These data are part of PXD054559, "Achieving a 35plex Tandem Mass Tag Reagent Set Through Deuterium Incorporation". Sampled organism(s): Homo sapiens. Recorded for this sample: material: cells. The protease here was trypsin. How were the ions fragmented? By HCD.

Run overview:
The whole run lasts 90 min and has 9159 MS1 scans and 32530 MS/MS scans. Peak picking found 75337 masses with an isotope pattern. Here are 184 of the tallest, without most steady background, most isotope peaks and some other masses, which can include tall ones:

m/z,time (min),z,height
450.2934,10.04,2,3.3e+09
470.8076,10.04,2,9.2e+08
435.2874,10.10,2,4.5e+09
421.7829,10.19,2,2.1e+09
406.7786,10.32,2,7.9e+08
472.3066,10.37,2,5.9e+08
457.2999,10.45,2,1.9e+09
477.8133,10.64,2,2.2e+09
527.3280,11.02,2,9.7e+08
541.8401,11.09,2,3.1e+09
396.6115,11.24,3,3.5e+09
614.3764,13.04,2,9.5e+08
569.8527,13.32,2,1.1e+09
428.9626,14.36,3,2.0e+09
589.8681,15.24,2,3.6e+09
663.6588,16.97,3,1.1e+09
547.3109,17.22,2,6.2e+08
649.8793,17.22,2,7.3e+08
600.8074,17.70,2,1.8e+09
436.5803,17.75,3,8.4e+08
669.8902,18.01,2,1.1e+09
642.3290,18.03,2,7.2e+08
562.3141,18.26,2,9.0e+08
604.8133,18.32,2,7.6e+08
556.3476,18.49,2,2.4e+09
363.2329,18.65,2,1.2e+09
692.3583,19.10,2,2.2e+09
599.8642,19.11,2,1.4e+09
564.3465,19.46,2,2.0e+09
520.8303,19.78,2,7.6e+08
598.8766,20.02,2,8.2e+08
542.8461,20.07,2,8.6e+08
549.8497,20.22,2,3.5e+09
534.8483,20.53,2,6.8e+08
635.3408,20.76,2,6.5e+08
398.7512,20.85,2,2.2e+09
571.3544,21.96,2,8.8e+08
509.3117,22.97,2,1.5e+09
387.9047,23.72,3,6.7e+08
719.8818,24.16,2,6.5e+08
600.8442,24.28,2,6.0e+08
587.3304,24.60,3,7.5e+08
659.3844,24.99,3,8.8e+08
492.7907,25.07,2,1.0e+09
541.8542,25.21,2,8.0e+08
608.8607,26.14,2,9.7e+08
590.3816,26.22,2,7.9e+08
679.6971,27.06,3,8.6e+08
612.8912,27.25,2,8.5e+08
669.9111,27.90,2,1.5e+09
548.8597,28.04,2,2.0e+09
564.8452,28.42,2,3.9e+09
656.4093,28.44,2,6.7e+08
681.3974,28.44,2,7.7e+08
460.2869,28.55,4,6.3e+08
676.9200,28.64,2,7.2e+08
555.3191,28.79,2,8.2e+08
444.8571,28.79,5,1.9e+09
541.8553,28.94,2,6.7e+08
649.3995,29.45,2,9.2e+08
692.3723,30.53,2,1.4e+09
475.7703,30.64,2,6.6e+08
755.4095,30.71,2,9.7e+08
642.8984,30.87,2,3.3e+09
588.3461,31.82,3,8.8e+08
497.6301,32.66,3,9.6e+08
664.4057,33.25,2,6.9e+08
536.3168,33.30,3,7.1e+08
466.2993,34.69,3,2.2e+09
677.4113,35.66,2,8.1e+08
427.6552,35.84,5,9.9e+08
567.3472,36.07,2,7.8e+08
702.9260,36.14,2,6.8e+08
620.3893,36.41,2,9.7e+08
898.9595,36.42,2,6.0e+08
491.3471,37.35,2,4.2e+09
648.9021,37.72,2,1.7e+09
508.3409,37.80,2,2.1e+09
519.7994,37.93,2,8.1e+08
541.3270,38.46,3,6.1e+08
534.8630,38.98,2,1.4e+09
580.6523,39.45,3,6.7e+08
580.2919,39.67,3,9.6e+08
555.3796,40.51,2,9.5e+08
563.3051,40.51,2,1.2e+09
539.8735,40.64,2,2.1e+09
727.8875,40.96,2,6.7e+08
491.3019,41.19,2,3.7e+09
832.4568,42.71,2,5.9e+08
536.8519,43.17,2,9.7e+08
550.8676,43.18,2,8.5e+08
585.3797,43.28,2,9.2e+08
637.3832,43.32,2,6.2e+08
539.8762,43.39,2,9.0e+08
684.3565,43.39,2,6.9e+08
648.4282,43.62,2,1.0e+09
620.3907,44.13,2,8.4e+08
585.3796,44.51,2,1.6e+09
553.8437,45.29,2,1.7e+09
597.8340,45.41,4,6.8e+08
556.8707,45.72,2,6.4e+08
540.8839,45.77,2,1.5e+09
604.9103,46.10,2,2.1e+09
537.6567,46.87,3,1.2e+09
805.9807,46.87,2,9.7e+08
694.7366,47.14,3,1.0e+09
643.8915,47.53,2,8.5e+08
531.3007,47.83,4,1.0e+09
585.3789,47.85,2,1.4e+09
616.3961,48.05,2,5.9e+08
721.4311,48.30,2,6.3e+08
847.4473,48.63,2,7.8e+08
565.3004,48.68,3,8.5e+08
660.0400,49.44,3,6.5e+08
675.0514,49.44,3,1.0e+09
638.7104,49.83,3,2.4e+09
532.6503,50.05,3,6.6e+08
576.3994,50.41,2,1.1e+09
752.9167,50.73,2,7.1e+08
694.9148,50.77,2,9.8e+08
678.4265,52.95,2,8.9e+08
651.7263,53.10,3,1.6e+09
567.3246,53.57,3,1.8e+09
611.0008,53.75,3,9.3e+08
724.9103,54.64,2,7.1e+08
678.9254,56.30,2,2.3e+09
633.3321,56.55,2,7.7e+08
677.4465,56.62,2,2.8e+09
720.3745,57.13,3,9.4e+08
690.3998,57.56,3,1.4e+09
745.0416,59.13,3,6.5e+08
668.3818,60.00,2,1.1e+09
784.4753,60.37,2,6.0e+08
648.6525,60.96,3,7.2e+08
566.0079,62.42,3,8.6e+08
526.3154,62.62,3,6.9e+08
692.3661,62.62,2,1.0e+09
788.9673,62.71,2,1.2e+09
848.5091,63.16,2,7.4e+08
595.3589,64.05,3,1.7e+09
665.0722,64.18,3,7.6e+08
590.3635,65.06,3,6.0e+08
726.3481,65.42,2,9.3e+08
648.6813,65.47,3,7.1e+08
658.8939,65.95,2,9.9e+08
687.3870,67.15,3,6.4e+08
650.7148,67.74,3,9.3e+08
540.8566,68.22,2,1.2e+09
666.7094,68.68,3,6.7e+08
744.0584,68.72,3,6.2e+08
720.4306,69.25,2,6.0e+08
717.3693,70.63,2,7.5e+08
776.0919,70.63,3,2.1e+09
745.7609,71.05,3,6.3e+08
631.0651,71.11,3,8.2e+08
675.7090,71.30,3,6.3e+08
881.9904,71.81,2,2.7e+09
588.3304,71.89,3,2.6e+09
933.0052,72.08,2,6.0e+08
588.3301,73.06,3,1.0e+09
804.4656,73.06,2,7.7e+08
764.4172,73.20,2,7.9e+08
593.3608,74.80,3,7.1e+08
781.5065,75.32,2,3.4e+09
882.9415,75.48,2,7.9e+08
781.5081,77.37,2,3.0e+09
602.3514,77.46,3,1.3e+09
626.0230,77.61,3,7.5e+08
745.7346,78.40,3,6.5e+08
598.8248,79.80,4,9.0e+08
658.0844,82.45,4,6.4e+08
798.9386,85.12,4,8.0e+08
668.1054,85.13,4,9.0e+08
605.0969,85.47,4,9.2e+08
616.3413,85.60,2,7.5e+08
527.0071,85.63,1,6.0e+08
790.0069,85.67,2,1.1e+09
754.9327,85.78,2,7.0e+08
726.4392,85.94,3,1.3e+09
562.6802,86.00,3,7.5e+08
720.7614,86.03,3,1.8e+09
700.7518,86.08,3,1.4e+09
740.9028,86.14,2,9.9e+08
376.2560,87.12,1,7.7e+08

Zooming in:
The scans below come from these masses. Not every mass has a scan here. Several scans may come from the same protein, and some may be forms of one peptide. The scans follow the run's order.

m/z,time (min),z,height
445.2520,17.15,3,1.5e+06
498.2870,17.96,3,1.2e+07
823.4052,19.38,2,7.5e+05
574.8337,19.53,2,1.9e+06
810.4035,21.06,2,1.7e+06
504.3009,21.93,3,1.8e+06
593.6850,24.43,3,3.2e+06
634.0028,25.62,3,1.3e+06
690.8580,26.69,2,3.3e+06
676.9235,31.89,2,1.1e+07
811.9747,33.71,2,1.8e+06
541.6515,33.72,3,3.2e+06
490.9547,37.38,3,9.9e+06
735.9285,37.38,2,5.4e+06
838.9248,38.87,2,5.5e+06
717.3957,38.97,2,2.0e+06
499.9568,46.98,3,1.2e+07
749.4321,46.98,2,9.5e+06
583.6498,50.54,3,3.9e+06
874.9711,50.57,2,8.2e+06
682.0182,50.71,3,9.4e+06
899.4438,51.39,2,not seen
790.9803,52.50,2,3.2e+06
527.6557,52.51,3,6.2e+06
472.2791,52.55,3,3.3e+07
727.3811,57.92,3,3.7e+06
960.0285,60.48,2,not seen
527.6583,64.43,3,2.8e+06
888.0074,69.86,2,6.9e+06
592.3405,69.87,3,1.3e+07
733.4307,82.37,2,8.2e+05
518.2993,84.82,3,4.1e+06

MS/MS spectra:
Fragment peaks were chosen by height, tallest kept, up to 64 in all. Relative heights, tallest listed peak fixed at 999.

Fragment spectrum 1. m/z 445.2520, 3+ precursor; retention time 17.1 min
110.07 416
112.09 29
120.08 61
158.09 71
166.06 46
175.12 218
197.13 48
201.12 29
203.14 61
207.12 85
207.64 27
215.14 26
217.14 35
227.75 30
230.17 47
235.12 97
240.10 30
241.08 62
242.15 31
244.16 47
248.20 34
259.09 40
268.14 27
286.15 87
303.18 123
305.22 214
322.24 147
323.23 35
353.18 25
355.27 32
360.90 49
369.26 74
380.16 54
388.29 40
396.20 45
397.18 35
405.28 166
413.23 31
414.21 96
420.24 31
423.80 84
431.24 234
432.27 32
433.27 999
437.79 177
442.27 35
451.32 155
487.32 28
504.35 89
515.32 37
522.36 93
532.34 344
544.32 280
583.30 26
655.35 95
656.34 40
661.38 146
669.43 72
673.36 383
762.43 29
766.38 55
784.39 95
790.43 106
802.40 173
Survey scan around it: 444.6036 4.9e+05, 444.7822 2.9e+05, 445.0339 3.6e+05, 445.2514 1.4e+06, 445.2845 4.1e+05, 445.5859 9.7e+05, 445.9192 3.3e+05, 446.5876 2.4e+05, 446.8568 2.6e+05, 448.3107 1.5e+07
Peak assignments: 175.12 y1, 303.18 y2, 431.24 y3, 544.32 y4, 673.36 y5, 802.40 y6, 268.14 y6^3+, 433.27 b1, 532.34 b2, 661.38 b3, 790.43 b4, 158.09 y1-NH3, 286.15 y2-NH3, 413.23 y3-H2O, 414.21 y3-NH3, 655.35 y5-H2O, 656.34 y5-NH3, 784.39 y6-H2O, 515.32 b2-NH3, 405.28 a1, 504.35 a2, 762.43 a4, 241.08 int. EE-H2O, 242.15 int. LQ, 259.09 int. EE, 112.09 imm(R-NH3), 305.22 tag ion
Best match: (tmtpro)-QVEELQQR
Confidence: 0.99
Source protein: Partner of Y14 and mago (PYM1, Q9BRP8)

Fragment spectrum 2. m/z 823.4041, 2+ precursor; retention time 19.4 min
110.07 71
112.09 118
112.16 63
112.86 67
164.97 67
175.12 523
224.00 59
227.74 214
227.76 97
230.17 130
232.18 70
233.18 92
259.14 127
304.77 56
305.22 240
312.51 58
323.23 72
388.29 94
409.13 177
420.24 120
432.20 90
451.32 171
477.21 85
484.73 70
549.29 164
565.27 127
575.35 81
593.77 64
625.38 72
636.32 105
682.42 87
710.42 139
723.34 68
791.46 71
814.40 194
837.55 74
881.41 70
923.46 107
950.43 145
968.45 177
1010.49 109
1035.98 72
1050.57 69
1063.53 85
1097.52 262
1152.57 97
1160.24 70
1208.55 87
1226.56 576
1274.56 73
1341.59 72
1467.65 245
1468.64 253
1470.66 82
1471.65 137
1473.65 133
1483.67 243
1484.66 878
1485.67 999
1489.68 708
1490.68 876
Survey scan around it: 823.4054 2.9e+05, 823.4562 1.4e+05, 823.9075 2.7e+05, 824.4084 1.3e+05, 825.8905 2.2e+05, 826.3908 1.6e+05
Peak assignments: 175.12 y1, 565.27 y5, 923.46 y9, 1010.49 y10, 1097.52 y11, 1226.56 y12, 420.24 b1, 549.29 b2, 636.32 b3, 723.34 b4, 881.41 b6, 968.45 b7, 1152.57 b9, 259.14 y2-NH3, 477.21 y4-NH3, 1208.55 y12-H2O, 950.43 b7-H2O, 1063.53 b8-H2O, 814.40 precursor-H2O^2+, 112.09 imm(R-NH3), 305.22 tag ion
Best match: (tmtpro)-DESSTGSLAMSTR
Confidence: 0.99
Source protein: Nucleolar protein 8 (NOL8, Q76FK4)

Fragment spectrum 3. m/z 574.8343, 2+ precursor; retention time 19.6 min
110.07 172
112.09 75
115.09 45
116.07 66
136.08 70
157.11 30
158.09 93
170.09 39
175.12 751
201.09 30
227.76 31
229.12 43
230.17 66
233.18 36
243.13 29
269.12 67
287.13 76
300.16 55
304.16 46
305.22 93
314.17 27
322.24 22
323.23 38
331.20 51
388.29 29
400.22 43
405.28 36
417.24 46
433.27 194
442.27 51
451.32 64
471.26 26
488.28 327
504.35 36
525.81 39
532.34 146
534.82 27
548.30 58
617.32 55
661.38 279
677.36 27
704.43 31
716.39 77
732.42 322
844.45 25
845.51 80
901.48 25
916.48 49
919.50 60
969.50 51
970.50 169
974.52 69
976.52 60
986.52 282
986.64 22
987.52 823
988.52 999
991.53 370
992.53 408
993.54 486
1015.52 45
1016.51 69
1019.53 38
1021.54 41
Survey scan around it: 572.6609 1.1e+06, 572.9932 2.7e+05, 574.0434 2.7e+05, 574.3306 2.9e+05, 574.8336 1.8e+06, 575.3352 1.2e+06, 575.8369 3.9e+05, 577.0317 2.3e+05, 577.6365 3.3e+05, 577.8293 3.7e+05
Peak assignments: 175.12 y1, 304.16 y2, 417.24 y3, 488.28 y4, 617.32 y5, 716.39 y6, 433.27 b1, 532.34 b2, 661.38 b3, 732.42 b4, 845.51 b5, 157.11 y1-H2O, 158.09 y1-NH3, 287.13 y2-NH3, 400.22 y3-NH3, 471.26 y4-NH3, 300.16 y5-H2O^2+, 405.28 a1, 504.35 a2, 704.43 a4, 314.17 int. EAL, 112.09 imm(R-NH3), 305.22 tag ion
Best match: (tmtpro)-QVEALER
Confidence: 0.99
Source protein: Rootletin (CROCC, Q5TZA2)

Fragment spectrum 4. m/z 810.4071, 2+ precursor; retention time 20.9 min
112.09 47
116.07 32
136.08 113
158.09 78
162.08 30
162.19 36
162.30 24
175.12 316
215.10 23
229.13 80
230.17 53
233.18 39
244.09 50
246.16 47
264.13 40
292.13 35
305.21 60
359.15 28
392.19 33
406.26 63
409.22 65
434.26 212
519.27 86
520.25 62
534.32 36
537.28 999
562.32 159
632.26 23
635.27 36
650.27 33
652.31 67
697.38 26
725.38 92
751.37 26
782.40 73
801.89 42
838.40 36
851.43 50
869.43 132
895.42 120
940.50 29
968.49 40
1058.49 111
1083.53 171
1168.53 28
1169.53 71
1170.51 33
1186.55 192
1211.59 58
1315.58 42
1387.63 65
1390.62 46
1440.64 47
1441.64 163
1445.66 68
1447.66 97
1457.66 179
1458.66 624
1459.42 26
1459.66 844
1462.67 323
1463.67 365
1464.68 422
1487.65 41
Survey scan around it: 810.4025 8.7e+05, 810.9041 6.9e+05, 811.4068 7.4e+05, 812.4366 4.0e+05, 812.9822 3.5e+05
Peak assignments: 175.12 y1, 246.16 y2, 409.22 y3, 537.28 y4, 652.31 y5, 751.37 y6, 838.40 y7, 895.42 y8, 1058.49 y9, 1186.55 y10, 434.26 b1, 562.32 b2, 725.38 b3, 782.40 b4, 869.43 b5, 968.49 b6, 1083.53 b7, 1211.59 b8, 158.09 y1-NH3, 229.13 y2-NH3, 392.19 y3-NH3, 519.27 y4-H2O, 520.25 y4-NH3, 635.27 y5-NH3, 1168.53 y10-H2O, 1169.53 y10-NH3, 851.43 b5-H2O, 406.26 a1, 534.32 a2, 697.38 a3, 940.50 a6, 801.89 precursor-NH3^2+, 215.10 int. VD, 244.09 int. DQ, 264.13 int. QY-CO, 292.13 int. QY, 359.15 int. GSVD, 112.09 imm(R-NH3), 136.08 imm(Y), 305.21 tag ion
Best match: (tmtpro)-EQYGSVDQYAR
Confidence: 0.90
Source protein: HEAT repeat-containing protein 6 (HEATR6, Q6AI08)

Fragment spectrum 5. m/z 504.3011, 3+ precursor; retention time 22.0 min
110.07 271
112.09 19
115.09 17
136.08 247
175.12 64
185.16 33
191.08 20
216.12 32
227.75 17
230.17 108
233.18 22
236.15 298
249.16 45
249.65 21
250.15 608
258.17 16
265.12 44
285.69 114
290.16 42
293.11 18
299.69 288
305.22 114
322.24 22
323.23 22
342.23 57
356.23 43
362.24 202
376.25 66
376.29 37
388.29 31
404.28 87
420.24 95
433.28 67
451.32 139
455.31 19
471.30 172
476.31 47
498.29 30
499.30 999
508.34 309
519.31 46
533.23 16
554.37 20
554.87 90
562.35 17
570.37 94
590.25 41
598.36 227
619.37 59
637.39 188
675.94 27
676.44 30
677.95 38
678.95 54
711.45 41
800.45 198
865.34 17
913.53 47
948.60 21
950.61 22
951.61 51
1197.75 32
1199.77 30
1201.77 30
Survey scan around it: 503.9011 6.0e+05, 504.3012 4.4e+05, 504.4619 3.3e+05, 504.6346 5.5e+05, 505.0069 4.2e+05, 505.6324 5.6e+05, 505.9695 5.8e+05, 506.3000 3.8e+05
Peak assignments: 451.32 y1, 508.34 y2, 637.39 y3, 800.45 y4, 913.53 y5, 362.24 b1, 499.30 b2, 250.15 b2^2+, 598.36 b3, 299.69 b3^2+, 711.45 b4, 356.23 b4^2+, 619.37 y3-H2O, 471.30 a2, 570.37 a3, 265.12 int. YE-CO, 293.11 int. YE, 110.07 imm(H), 136.08 imm(Y), 305.22 tag ion
Best match: (tmtpro)-GHVIYEGK(tmtpro)
Confidence: 0.99
Source protein: Nuclear receptor corepressor 2 (NCOR2, Q9Y618) (or a close relative)

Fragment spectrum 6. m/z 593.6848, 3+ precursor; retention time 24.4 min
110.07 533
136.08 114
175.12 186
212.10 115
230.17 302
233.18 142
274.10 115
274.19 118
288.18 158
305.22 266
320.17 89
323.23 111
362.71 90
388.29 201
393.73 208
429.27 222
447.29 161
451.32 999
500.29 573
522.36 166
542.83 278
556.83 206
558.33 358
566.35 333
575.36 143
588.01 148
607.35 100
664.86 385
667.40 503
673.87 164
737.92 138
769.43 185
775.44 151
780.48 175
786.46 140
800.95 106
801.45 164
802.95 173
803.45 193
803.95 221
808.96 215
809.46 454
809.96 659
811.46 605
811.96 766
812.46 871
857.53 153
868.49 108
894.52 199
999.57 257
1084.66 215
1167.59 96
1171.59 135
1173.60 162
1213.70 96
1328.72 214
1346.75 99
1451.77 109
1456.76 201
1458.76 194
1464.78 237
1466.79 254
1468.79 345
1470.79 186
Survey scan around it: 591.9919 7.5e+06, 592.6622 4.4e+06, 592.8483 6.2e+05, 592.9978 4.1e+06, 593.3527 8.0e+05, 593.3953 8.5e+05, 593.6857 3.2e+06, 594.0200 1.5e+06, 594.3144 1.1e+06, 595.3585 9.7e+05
Peak assignments: 451.32 y1, 566.35 y2, 667.40 y3, 780.48 y4, 894.52 y5, 575.36 b2, 288.18 b2^2+, 786.46 b4, 393.73 b4^2+, 999.57 b6, 500.29 b6^2+, 556.83 b7^2+, 1213.70 b8, 607.35 b8^2+, 1328.72 b9, 664.86 b9^2+, 558.33 b2-NH3, 769.43 b4-NH3, 868.49 b5-NH3, 588.01 precursor-NH3^3+, 305.22 tag ion
Best match: (tmtpro)-RNPNVNLTDK(tmtpro)
Confidence: 0.99
Source protein: Kinase D-interacting substrate of 220 kDa (KIDINS220, Q9ULH0)

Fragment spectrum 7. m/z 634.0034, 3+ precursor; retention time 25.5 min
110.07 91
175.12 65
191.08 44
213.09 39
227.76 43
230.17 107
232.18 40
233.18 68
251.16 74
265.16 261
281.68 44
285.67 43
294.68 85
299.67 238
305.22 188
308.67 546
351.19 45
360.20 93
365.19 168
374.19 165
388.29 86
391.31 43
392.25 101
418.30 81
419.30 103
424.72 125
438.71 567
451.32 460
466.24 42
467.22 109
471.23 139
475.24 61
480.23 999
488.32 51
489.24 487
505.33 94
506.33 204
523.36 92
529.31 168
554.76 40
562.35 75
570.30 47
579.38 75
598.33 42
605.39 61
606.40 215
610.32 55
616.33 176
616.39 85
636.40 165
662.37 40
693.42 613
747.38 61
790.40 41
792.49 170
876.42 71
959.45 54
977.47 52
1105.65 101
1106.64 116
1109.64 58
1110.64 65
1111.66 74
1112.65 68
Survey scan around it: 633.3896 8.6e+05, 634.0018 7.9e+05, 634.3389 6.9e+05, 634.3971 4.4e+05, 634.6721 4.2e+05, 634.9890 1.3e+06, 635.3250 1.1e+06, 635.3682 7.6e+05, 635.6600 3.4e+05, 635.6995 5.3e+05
Peak assignments: 451.32 y1, 579.38 y2, 636.40 y3, 693.42 y4, 792.49 y5, 392.25 b1, 529.31 b2, 265.16 b2^2+, 308.67 b3^2+, 747.38 b4, 374.19 b4^2+, 876.42 b5, 438.71 b5^2+, 977.47 b6, 489.24 b6^2+, 554.76 b7^2+, 562.35 y2-NH3, 281.68 y2-NH3^2+, 598.33 b3-H2O, 299.67 b3-H2O^2+, 365.19 b4-H2O^2+, 959.45 b6-H2O, 480.23 b6-H2O^2+, 110.07 imm(H), 305.22 tag ion
Best match: (tmtpro)-SHSMETMVGGQK(tmtpro)
Confidence: 0.99
Source protein: Rap1 GTPase-activating protein 2 (RAP1GAP2, Q684P5)

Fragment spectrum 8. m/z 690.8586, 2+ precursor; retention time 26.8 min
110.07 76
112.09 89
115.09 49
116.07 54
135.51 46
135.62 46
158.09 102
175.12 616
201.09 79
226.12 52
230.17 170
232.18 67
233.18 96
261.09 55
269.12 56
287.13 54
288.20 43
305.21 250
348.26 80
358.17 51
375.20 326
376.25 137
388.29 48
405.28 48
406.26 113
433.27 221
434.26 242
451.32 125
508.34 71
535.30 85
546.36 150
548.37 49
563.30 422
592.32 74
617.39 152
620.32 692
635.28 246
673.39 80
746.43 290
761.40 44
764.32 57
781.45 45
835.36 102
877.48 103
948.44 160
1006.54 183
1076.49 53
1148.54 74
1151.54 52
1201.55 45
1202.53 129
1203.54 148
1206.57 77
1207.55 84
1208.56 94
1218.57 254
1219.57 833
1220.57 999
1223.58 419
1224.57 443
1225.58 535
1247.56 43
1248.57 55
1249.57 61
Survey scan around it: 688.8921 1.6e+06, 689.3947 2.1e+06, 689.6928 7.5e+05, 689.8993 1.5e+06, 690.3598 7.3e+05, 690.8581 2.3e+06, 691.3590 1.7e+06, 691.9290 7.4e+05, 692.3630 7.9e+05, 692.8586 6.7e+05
Peak assignments: 175.12 y1, 375.20 y3, 635.28 y5, 764.32 y6, 835.36 y7, 948.44 y8, 433.27 b1, 546.36 b2, 617.39 b3, 746.43 b4, 877.48 b5, 158.09 y1-NH3, 287.13 y2-NH3, 358.17 y3-NH3, 405.28 a1, 112.09 imm(R-NH3), 305.21 tag ion
Best match: (tmtpro)-QLAEMEAER
Confidence: 0.99
Source protein: Rootletin (CROCC, Q5TZA2)

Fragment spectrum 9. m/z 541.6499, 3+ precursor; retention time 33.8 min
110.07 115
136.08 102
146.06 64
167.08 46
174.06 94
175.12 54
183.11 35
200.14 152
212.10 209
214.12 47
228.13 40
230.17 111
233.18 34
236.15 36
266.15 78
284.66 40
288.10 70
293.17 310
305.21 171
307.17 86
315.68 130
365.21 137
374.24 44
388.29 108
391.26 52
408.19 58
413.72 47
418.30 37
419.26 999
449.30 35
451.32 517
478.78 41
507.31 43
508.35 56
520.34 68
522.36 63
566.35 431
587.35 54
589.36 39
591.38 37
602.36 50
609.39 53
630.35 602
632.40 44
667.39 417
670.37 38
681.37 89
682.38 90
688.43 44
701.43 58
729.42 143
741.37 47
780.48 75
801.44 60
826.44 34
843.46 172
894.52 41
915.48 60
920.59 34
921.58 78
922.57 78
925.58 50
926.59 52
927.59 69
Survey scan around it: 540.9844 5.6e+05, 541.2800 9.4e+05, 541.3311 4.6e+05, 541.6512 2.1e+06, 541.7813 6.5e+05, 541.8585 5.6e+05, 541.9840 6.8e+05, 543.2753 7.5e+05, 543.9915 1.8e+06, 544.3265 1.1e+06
Against scan 6, this peptide measures about 156.10 Da lighter. The peaks in common include that scan's y1, y2, y3, y4 and y5. Shifted by that mass: that scan's b2 to 419.26 (b1 here), b4 to 630.35 (b3 here), b6 to 843.46 (b5 here).
Peak assignments: 451.32 y1, 566.35 y2, 667.39 y3, 780.48 y4, 894.52 y5, 419.26 b1, 630.35 b3, 729.42 b4, 843.46 b5, 826.44 b5-NH3, 391.26 a1, 602.36 a3, 701.43 a4, 200.14 int. NL-CO, 212.10 int. PN, 214.12 int. NV, 228.13 int. NL, 305.21 tag ion
Best match: (tmtpro)-NPNVNLTDK(tmtpro)
Confidence: 0.99
Source protein: Kinase D-interacting substrate of 220 kDa (KIDINS220, Q9ULH0)

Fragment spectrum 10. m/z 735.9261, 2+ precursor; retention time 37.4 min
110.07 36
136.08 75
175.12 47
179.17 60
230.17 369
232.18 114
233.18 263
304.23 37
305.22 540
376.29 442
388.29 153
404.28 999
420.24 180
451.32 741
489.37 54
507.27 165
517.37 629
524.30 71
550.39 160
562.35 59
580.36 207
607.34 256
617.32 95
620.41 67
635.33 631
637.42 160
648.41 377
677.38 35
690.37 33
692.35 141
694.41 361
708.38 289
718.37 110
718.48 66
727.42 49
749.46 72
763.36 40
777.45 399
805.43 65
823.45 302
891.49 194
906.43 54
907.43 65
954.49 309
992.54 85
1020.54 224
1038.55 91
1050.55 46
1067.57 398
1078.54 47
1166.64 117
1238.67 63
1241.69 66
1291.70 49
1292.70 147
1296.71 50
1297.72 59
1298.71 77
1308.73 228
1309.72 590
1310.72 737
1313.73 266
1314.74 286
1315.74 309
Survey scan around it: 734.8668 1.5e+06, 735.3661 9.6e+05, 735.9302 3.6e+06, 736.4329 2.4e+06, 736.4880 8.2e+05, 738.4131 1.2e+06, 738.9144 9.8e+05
Peak assignments: 451.32 y1, 580.36 y2, 694.41 y3, 823.45 y4, 954.49 y5, 1067.57 y6, 404.28 b1, 517.37 b2, 648.41 b3, 777.45 b4, 891.49 b5, 1020.54 b6, 562.35 y2-H2O, 677.38 y3-NH3, 805.43 y4-H2O, 1050.55 y6-NH3, 376.29 a1, 489.37 a2, 620.41 a3, 749.46 a4, 992.54 a6, 727.42 precursor-NH3^2+, 305.22 tag ion
Best match: (tmtpro)-VLMENEK(tmtpro)
Confidence: 0.99
Source protein: Cyclin-dependent kinase 9 (CDK9, P50750)

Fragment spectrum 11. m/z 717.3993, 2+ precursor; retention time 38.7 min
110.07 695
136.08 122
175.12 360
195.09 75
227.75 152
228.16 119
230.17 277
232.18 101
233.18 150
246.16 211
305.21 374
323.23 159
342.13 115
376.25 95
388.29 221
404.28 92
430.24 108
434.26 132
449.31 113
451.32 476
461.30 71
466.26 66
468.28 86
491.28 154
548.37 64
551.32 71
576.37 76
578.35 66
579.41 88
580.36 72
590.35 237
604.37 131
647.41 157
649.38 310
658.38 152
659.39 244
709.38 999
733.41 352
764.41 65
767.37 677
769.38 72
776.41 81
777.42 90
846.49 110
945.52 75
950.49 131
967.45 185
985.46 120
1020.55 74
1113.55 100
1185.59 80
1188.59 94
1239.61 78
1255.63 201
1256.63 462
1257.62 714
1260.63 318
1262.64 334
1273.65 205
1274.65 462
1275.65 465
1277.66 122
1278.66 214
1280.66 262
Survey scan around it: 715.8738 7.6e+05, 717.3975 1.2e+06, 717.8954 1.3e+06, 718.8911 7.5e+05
Peak assignments: 175.12 y1, 658.38 y5, 491.28 b2, 590.35 b3, 776.41 b5, 305.21 tag ion
Best match: (tmtpro)-GEVADLELQR
Confidence: 0.90
Source protein: Rootletin (CROCC, Q5TZA2)

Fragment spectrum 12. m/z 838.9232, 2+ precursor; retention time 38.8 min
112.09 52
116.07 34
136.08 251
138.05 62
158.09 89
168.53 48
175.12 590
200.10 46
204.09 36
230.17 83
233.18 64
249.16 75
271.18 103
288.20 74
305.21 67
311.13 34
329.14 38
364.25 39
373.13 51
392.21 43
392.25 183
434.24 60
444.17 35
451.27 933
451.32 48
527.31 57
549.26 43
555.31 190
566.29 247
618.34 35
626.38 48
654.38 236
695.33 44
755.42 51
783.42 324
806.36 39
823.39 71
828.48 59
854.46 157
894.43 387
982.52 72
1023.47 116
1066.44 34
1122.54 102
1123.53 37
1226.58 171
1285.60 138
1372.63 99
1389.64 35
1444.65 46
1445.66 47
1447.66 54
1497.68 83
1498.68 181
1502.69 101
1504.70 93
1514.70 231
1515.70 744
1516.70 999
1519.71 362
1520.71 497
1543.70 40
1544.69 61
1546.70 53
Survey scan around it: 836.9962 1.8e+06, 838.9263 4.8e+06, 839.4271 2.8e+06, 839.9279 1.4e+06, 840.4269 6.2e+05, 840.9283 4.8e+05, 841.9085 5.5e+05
Peak assignments: 175.12 y1, 288.20 y2, 451.27 y3, 566.29 y4, 695.33 y5, 823.39 y6, 894.43 y7, 1023.47 y8, 1122.54 y9, 1285.60 y10, 392.25 b1, 555.31 b2, 654.38 b3, 783.42 b4, 854.46 b5, 982.52 b6, 1226.58 b8, 1389.64 b9, 158.09 y1-NH3, 271.18 y2-NH3, 434.24 y3-NH3, 549.26 y4-NH3, 806.36 y6-NH3, 1372.63 b9-NH3, 364.25 a1, 527.31 a2, 626.38 a3, 755.42 a4, 200.10 int. AQ, 311.13 int. EAQ-H2O, 329.14 int. EAQ, 373.13 int. QED, 444.17 int. AQED, 112.09 imm(R-NH3), 136.08 imm(Y), 305.21 tag ion
Best match: (tmtpro)-SYVEAQEDYLR
Confidence: 0.99
Source protein: Nuclear receptor corepressor 2 (NCOR2, Q9Y618)

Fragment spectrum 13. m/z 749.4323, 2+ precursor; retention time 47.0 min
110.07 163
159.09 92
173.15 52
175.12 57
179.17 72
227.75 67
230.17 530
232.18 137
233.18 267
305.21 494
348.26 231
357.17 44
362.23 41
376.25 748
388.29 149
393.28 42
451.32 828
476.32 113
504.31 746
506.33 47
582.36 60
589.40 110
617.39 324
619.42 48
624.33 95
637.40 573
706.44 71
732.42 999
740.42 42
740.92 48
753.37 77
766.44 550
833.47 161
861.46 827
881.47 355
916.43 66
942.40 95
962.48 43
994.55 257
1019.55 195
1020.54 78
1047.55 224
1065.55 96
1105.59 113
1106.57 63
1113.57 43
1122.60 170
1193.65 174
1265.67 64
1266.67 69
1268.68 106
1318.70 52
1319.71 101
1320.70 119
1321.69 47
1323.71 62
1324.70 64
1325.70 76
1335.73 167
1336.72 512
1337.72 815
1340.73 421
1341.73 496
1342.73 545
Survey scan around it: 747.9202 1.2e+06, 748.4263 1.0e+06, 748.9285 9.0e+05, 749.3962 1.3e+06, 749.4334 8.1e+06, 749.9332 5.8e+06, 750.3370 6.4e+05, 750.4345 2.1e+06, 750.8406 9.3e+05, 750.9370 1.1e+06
Peak assignments: 451.32 y1, 637.40 y2, 766.44 y3, 881.47 y4, 994.55 y5, 1122.60 y6, 376.25 b1, 504.31 b2, 617.39 b3, 732.42 b4, 861.46 b5, 1047.55 b6, 1105.59 y6-NH3, 348.26 a1, 476.32 a2, 589.40 a3, 833.47 a5, 1019.55 a6, 740.42 precursor-H2O^2+, 740.92 precursor-NH3^2+, 357.17 int. QLD, 159.09 imm(W), 305.21 tag ion
Best match: (tmtpro)-AQLDEWK(tmtpro)
Confidence: 0.99
Source protein: RNA-binding protein 25 (RBM25, P49756)

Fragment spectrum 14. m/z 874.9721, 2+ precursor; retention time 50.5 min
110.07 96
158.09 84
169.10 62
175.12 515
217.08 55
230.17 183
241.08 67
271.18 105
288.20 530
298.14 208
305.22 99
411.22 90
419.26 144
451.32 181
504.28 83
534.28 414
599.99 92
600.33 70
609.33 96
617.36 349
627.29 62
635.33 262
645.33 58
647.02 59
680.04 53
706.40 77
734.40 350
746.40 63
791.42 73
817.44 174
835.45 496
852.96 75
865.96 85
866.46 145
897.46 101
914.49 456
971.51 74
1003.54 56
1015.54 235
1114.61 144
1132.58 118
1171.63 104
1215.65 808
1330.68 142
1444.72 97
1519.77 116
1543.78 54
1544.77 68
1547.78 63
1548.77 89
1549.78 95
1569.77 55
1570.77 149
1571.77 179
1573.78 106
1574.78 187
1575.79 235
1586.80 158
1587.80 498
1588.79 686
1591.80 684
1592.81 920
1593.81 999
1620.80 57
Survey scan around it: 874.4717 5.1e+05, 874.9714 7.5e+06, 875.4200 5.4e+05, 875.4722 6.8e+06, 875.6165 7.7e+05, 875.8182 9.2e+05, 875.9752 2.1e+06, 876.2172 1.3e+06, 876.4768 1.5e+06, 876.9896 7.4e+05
Peak assignments: 175.12 y1, 288.20 y2, 504.28 y4, 617.36 y5, 746.40 y6, 817.44 y7, 914.49 y8, 1015.54 y9, 1114.61 y10, 1215.65 y11, 1330.68 y12, 419.26 b1, 534.28 b2, 635.33 b3, 734.40 b4, 835.45 b5, 1003.54 b7, 1132.58 b8, 158.09 y1-NH3, 271.18 y2-NH3, 600.33 y5-NH3, 897.46 y8-NH3, 1444.72 b11-NH3, 706.40 a4, 865.96 precursor-H2O^2+, 866.46 precursor-NH3^2+, 169.10 int. PA, 217.08 int. DT, 298.14 int. PAE, 411.22 int. PAEL, 627.29 int. PAELSE, 305.22 tag ion
Best match: (tmtpro)-NDTVTPAELSELR
Confidence: 0.99
Source protein: Phosphatidylinositol 4-kinase alpha (PI4KA, P42356)

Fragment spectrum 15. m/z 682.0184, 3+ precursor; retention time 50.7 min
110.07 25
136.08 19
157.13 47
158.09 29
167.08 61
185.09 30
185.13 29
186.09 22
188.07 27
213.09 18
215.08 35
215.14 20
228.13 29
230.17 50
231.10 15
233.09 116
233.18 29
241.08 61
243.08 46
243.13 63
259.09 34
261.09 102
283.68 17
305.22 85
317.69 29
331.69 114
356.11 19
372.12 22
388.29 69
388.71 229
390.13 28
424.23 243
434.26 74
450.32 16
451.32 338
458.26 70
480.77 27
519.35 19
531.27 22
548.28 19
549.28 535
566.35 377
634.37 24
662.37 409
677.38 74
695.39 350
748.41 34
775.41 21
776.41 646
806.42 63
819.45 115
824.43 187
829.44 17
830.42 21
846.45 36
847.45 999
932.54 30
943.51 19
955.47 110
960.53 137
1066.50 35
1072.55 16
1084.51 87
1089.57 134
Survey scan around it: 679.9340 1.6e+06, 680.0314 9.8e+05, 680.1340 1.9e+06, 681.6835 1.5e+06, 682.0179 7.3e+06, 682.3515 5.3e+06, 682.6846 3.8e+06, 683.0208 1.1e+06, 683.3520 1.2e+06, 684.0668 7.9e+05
Peak assignments: 451.32 y1, 566.35 y2, 283.68 y2^2+, 695.39 y3, 824.43 y4, 955.47 y5, 1084.51 y6, 434.26 b1, 549.28 b2, 662.37 b3, 776.41 b4, 847.45 b5, 960.53 b6, 1089.57 b7, 677.38 y3-H2O, 806.42 y4-H2O, 1066.50 y6-H2O, 531.27 b2-H2O, 829.44 b5-H2O, 830.42 b5-NH3, 943.51 b6-NH3, 1072.55 b7-NH3, 634.37 a3, 748.41 a4, 819.45 a5, 932.54 a6, 157.13 int. AI-CO, 158.09 int. NA-CO, 185.13 int. AI, 186.09 int. NA, 215.14 int. IE-CO, 228.13 int. IN, 231.10 int. EE-CO, 233.09 int. EM-CO, 241.08 int. EE-H2O, 243.08 int. EM-H2O, 243.13 int. IE, 259.09 int. EE, 261.09 int. EM, 372.12 int. EME-H2O, 390.13 int. EME, 305.22 tag ion
Best match: (tmtpro)-EDINAIEMEEDK(tmtpro)
Confidence: 0.99
Source protein: RNA-binding protein 25 (RBM25, P49756)

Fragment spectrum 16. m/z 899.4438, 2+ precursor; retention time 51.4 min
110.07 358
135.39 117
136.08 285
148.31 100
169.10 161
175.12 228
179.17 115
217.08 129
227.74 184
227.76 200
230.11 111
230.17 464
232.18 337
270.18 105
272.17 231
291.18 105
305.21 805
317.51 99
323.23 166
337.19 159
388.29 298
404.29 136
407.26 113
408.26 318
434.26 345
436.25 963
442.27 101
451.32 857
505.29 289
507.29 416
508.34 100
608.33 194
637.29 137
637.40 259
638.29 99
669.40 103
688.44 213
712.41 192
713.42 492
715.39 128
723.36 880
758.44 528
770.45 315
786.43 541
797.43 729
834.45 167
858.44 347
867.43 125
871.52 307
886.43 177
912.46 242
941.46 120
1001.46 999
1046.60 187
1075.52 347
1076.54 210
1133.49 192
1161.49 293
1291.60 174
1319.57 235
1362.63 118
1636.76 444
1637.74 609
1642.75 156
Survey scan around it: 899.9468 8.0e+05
Peak assignments: 451.32 y1, 637.40 y2, 797.43 y3, 912.46 y4, 1075.52 y5, 1291.60 y7, 1362.63 y8, 436.25 b1, 507.29 b2, 608.33 b3, 723.36 b4, 886.43 b5, 1001.46 b6, 1161.49 b7, 637.29 y7-H2O^2+, 408.26 a1, 858.44 a5, 1133.49 a7, 136.08 imm(Y), 305.21 tag ion
Best match: (tmtpro)-MATDYDC(cam)WK(tmtpro)
Confidence: 0.99
Source protein: S-methyl-5'-thioadenosine phosphorylase (MTAP, Q13126)

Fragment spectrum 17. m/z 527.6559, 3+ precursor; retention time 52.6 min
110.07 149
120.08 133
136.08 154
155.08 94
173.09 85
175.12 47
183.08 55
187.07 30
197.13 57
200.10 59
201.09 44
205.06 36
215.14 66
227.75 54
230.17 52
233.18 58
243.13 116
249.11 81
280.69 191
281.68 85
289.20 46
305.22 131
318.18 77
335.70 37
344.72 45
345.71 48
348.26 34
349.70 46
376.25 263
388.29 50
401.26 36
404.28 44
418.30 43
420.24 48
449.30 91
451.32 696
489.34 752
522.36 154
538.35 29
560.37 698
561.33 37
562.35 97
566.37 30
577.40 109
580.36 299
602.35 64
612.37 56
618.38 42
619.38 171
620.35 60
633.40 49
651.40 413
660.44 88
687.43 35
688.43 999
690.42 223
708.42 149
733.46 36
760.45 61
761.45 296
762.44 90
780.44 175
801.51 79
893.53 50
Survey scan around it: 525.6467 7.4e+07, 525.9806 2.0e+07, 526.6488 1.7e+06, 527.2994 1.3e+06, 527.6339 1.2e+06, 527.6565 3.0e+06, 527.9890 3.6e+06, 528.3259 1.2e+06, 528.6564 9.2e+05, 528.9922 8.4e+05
Peak assignments: 451.32 y1, 580.36 y2, 651.40 y3, 780.44 y4, 893.53 y5, 376.25 b1, 489.34 b2, 560.37 b3, 688.43 b4, 801.51 b5, 562.35 y2-H2O, 281.68 y2-H2O^2+, 633.40 y3-H2O, 762.44 y4-H2O, 348.26 a1, 173.09 int. EA-CO, 183.08 int. EA-H2O, 200.10 int. AQ, 201.09 int. EA, 215.14 int. LE-CO, 243.13 int. LE, 305.22 tag ion
Best match: (tmtpro)-ALAQLEAEK(tmtpro)
Confidence: 0.99
Source protein: Rootletin (CROCC, Q5TZA2)

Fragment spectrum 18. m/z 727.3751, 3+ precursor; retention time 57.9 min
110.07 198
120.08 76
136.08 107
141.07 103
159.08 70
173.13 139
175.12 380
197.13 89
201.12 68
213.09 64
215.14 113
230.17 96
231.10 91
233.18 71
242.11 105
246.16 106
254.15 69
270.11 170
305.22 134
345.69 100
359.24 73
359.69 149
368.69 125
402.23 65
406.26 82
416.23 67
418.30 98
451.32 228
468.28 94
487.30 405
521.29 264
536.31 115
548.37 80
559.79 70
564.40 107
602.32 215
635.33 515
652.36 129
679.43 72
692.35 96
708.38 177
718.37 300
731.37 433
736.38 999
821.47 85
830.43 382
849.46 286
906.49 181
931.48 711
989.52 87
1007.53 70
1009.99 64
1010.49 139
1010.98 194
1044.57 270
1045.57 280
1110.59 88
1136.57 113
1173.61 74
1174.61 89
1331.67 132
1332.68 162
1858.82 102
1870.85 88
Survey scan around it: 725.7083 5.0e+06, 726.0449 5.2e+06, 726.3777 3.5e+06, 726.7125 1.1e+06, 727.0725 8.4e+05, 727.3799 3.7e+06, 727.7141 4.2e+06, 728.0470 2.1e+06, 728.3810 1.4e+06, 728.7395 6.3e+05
Peak assignments: 175.12 y1, 246.16 y2, 359.24 y3, 487.30 y4, 602.32 y5, 731.37 y6, 830.43 y7, 931.48 y8, 1044.57 y9, 1173.61 y10, 1331.67 y12, 406.26 b1, 521.29 b2, 635.33 b3, 736.38 b4, 849.46 b5, 906.49 b6, 1007.53 b7, 1136.57 b8, 718.37 b4-H2O, 989.52 b7-H2O, 708.38 a4, 821.47 a5, 141.07 int. GT-H2O, 159.08 int. GT, 173.13 int. TV-CO, 197.13 int. TL-H2O, 201.12 int. TV, 213.09 int. TE-H2O, 215.14 int. TL, 231.10 int. TE, 305.22 tag ion, 1045.57 y9 iso1, 1174.61 y10 iso1, 1332.68 y12 iso1
Best match: (tmtpro)-TDNTLGTEITVEDQLAR
Confidence: 0.90
Source protein: Non-selective voltage-gated ion channel VDAC1 (VDAC1, P21796)

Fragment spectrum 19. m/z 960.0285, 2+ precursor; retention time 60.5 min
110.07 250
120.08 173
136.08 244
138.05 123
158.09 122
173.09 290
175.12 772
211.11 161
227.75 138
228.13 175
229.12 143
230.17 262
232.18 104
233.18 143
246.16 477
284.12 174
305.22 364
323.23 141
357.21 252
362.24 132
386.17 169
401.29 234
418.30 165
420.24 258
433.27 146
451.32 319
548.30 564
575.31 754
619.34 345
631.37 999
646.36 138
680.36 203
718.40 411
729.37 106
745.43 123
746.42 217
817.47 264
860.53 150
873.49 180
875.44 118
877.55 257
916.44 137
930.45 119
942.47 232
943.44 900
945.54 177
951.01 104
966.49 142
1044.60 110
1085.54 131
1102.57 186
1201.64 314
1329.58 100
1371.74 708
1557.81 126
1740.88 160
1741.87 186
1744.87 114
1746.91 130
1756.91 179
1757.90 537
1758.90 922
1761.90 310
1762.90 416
Peak assignments: 175.12 y1, 401.29 y3, 631.37 y5, 875.44 y7, 1102.57 y9, 1201.64 y10, 1371.74 y12, 1557.81 y14, 362.24 b1, 433.27 b2, 548.30 b3, 619.34 b4, 718.40 b5, 817.47 b6, 945.54 b7, 1044.60 b8, 158.09 y1-NH3, 729.37 y6-NH3, 1085.54 y9-NH3, 951.01 precursor-H2O^2+, 305.22 tag ion
Best match: (tmtpro)-GADAVVQVEDTELIR
Confidence: 0.99
Source protein: Gephyrin (GPHN, Q9NQX3)

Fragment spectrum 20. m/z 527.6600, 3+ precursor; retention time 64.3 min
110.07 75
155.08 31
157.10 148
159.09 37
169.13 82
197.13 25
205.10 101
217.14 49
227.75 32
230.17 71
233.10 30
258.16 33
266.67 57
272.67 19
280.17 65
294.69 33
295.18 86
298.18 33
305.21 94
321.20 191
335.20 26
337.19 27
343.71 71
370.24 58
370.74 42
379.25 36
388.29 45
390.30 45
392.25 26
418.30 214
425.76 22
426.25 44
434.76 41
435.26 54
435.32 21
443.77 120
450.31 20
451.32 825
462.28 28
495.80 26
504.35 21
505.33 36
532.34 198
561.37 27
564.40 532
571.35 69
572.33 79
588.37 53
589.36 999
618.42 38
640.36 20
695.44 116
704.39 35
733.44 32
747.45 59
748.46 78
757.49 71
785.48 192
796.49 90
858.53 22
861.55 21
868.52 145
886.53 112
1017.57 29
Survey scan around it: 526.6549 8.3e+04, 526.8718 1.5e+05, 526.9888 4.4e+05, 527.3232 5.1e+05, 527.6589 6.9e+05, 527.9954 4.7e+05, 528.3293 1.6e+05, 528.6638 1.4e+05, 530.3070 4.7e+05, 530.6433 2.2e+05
Peak assignments: 451.32 y1, 564.40 y2, 695.44 y3, 796.49 y4, 418.30 b1, 532.34 b2, 589.36 b3, 785.48 b5, 886.53 b6, 1017.57 b7, 571.35 b3-H2O, 572.33 b3-NH3, 868.52 b6-H2O, 390.30 a1, 504.35 a2, 561.37 a3, 757.49 a5, 858.53 a6, 155.08 int. GP, 169.13 int. PV-CO, 197.13 int. PV, 205.10 int. TM-CO, 233.10 int. TM, 280.17 int. PVT-H2O, 298.18 int. PVT, 305.21 tag ion
Best match: (tmtpro)-LNGPVTMLK(tmtpro)
Confidence: 0.99
Source protein: Polypeptide N-acetylgalactosaminyltransferase 1 (GALNT1, Q10472)

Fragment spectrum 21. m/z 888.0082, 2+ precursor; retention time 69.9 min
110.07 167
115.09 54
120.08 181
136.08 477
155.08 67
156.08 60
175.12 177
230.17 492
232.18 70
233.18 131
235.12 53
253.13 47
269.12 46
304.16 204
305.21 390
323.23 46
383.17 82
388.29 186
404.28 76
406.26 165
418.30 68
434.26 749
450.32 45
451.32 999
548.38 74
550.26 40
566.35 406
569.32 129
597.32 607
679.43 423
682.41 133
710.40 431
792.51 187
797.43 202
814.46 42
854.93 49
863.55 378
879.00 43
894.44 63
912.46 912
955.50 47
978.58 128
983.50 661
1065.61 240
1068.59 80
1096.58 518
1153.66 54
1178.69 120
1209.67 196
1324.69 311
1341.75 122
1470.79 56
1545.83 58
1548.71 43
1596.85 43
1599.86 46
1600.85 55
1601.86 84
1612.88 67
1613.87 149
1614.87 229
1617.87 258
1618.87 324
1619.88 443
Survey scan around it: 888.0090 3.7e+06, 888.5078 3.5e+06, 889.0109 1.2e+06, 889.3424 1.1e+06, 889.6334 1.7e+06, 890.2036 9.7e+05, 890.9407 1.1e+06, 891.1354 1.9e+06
Peak assignments: 451.32 y1, 566.35 y2, 679.43 y3, 792.51 y4, 863.55 y5, 978.58 y6, 1065.61 y7, 1178.69 y8, 1341.75 y9, 434.26 b1, 597.32 b2, 710.40 b3, 797.43 b4, 912.46 b5, 983.50 b6, 1096.58 b7, 1209.67 b8, 1324.69 b9, 894.44 b5-H2O, 406.26 a1, 569.32 a2, 682.41 a3, 955.50 a6, 1068.59 a7, 879.00 precursor-H2O^2+, 136.08 imm(Y), 305.21 tag ion
Best match: (tmtpro)-EYLSDALLDK(tmtpro)
Confidence: 0.99
Source protein: Kinase D-interacting substrate of 220 kDa (KIDINS220, Q9ULH0)

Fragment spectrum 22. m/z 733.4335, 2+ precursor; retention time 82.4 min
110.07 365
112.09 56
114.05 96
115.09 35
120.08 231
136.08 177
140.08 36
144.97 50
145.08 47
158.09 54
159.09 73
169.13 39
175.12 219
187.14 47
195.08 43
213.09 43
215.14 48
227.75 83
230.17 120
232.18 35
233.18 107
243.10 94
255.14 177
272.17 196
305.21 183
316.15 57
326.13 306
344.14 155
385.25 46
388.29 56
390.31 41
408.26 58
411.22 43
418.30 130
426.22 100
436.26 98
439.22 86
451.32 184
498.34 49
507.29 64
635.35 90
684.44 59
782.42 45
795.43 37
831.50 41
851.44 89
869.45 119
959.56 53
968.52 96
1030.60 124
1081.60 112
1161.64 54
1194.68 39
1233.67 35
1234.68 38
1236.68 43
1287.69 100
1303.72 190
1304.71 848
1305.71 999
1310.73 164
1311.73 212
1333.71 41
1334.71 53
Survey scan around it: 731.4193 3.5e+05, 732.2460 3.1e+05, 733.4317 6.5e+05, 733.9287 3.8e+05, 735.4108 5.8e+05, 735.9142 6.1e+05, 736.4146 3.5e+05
Peak assignments: 175.12 y1, 272.17 y2, 385.25 y3, 498.34 y4, 684.44 y6, 831.50 y7, 959.56 y8, 1030.60 y9, 436.26 b1, 507.29 b2, 635.35 b3, 782.42 b4, 869.45 b5, 968.52 b6, 1081.60 b7, 1194.68 b8, 158.09 y1-NH3, 255.14 y2-NH3, 851.44 b5-H2O, 408.26 a1, 112.09 imm(R-NH3), 120.08 imm(F), 305.21 tag ion
Best match: (tmtpro)-MAQFSVLLPR
Confidence: 0.99
Source protein: S-methyl-5'-thioadenosine phosphorylase (MTAP, Q13126)

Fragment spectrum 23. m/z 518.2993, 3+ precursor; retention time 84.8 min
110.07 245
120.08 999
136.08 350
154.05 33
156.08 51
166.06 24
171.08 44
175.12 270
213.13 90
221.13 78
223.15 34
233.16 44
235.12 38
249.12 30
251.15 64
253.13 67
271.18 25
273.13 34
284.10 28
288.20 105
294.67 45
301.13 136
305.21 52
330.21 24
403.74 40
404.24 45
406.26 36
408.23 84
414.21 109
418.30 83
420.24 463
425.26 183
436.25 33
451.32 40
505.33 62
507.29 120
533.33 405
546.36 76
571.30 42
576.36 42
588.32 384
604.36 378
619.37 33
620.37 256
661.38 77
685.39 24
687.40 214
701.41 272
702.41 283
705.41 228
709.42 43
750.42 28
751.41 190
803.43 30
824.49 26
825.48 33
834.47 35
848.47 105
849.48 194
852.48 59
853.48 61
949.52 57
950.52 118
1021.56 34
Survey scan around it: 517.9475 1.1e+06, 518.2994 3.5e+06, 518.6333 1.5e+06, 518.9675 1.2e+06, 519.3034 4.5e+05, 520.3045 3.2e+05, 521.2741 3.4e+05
Peak assignments: 175.12 y1, 288.20 y2, 425.26 y3, 213.13 y3^2+, 588.32 y4, 294.67 y4^2+, 701.41 y5, 848.47 y6, 949.52 y7, 420.24 b1, 533.33 b2, 604.36 b3, 705.41 b4, 852.48 b5, 271.18 y2-NH3, 408.23 y3-NH3, 571.30 y4-NH3, 687.40 b4-H2O, 834.47 b5-H2O, 505.33 a2, 576.36 a3, 824.49 a5, 221.13 int. TF-CO, 223.15 int. HL-CO, 249.12 int. TF, 251.15 int. HL, 273.13 int. YH-CO, 301.13 int. YH, 414.21 int. LYH, 110.07 imm(H), 120.08 imm(F), 136.08 imm(Y), 305.21 tag ion, 853.48 b5 iso1
Best match: (tmtpro)-DLATFLYHLR
Confidence: 0.99
Source protein: Solute carrier family 12 member 6 (SLC12A6, Q9UHW9)

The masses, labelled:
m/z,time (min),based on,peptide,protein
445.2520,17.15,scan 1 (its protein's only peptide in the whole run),(tmtpro)-QVEELQQR,PYM1 (rests on one peptide)
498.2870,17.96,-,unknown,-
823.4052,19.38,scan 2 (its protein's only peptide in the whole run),(tmtpro)-DESSTGSLAMSTR,NOL8 (rests on one peptide)
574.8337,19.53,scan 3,(tmtpro)-QVEALER,CROCC
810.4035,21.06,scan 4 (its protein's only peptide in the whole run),(tmtpro)-EQYGSVDQYAR,HEATR6 (rests on one peptide)
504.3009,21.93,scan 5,(tmtpro)-GHVIYEGK(tmtpro),NCOR2 (or a close relative)
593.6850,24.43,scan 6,(tmtpro)-RNPNVNLTDK(tmtpro),KIDINS220
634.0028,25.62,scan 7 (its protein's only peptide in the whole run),(tmtpro)-SHSMETMVGGQK(tmtpro),RAP1GAP2 (rests on one peptide)
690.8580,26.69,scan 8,(tmtpro)-QLAEMEAER,CROCC
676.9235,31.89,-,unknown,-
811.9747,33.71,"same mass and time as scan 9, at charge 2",(tmtpro)-NPNVNLTDK(tmtpro),KIDINS220
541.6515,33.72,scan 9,(tmtpro)-NPNVNLTDK(tmtpro),KIDINS220
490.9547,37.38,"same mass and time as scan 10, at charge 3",(tmtpro)-VLMENEK(tmtpro),CDK9
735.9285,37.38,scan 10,(tmtpro)-VLMENEK(tmtpro),CDK9
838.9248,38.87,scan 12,(tmtpro)-SYVEAQEDYLR,NCOR2
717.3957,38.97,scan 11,(tmtpro)-GEVADLELQR,CROCC
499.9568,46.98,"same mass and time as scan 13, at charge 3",(tmtpro)-AQLDEWK(tmtpro),RBM25
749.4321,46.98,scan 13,(tmtpro)-AQLDEWK(tmtpro),RBM25
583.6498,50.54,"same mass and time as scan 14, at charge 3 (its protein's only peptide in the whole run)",(tmtpro)-NDTVTPAELSELR,PI4KA (rests on one peptide)
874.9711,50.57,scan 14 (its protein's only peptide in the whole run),(tmtpro)-NDTVTPAELSELR,PI4KA (rests on one peptide)
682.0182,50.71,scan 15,(tmtpro)-EDINAIEMEEDK(tmtpro),RBM25
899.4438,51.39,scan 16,(tmtpro)-MATDYDC(cam)WK(tmtpro),MTAP
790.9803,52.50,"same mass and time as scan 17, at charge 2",(tmtpro)-ALAQLEAEK(tmtpro),CROCC
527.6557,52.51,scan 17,(tmtpro)-ALAQLEAEK(tmtpro),CROCC
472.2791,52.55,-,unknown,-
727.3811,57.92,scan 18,(tmtpro)-TDNTLGTEITVEDQLAR,VDAC1
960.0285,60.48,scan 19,(tmtpro)-GADAVVQVEDTELIR,GPHN
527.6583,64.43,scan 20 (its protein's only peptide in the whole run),(tmtpro)-LNGPVTMLK(tmtpro),GALNT1 (rests on one peptide)
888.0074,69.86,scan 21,(tmtpro)-EYLSDALLDK(tmtpro),KIDINS220
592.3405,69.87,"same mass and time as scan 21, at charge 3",(tmtpro)-EYLSDALLDK(tmtpro),KIDINS220
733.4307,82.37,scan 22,(tmtpro)-MAQFSVLLPR,MTAP
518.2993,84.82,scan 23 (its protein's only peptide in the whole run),(tmtpro)-DLATFLYHLR,SLC12A6 (rests on one peptide)

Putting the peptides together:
- Scans 3, 8, 11 and 17: 4 peptides of Rootletin (CROCC, Q5TZA2). These scans cover residues 860-866, 1538-1546, 1796-1805 and 1853-1861 of its 2017 residues.
- Scans 5 and 12: 2 peptides of Nuclear receptor corepressor 2 (NCOR2, Q9Y618). These scans cover residues 1266-1273 and 1362-1372 of its 2514 residues. 1 of the peptides could also come from a close relative.
- Scans 6, 9 and 21: 3 peptides of Kinase D-interacting substrate of 220 kDa (KIDINS220, Q9ULH0). These scans cover residues 225-234 and 1571-1580 of its 1771 residues.
- Scans 13 and 15: 2 peptides of RNA-binding protein 25 (RBM25, P49756). These scans cover residues 167-173 and 262-273 of its 843 residues.
- Scans 16 and 22: 2 peptides of S-methyl-5'-thioadenosine phosphorylase (MTAP, Q13126). These scans cover residues 217-225 and 273-282 of its 283 residues.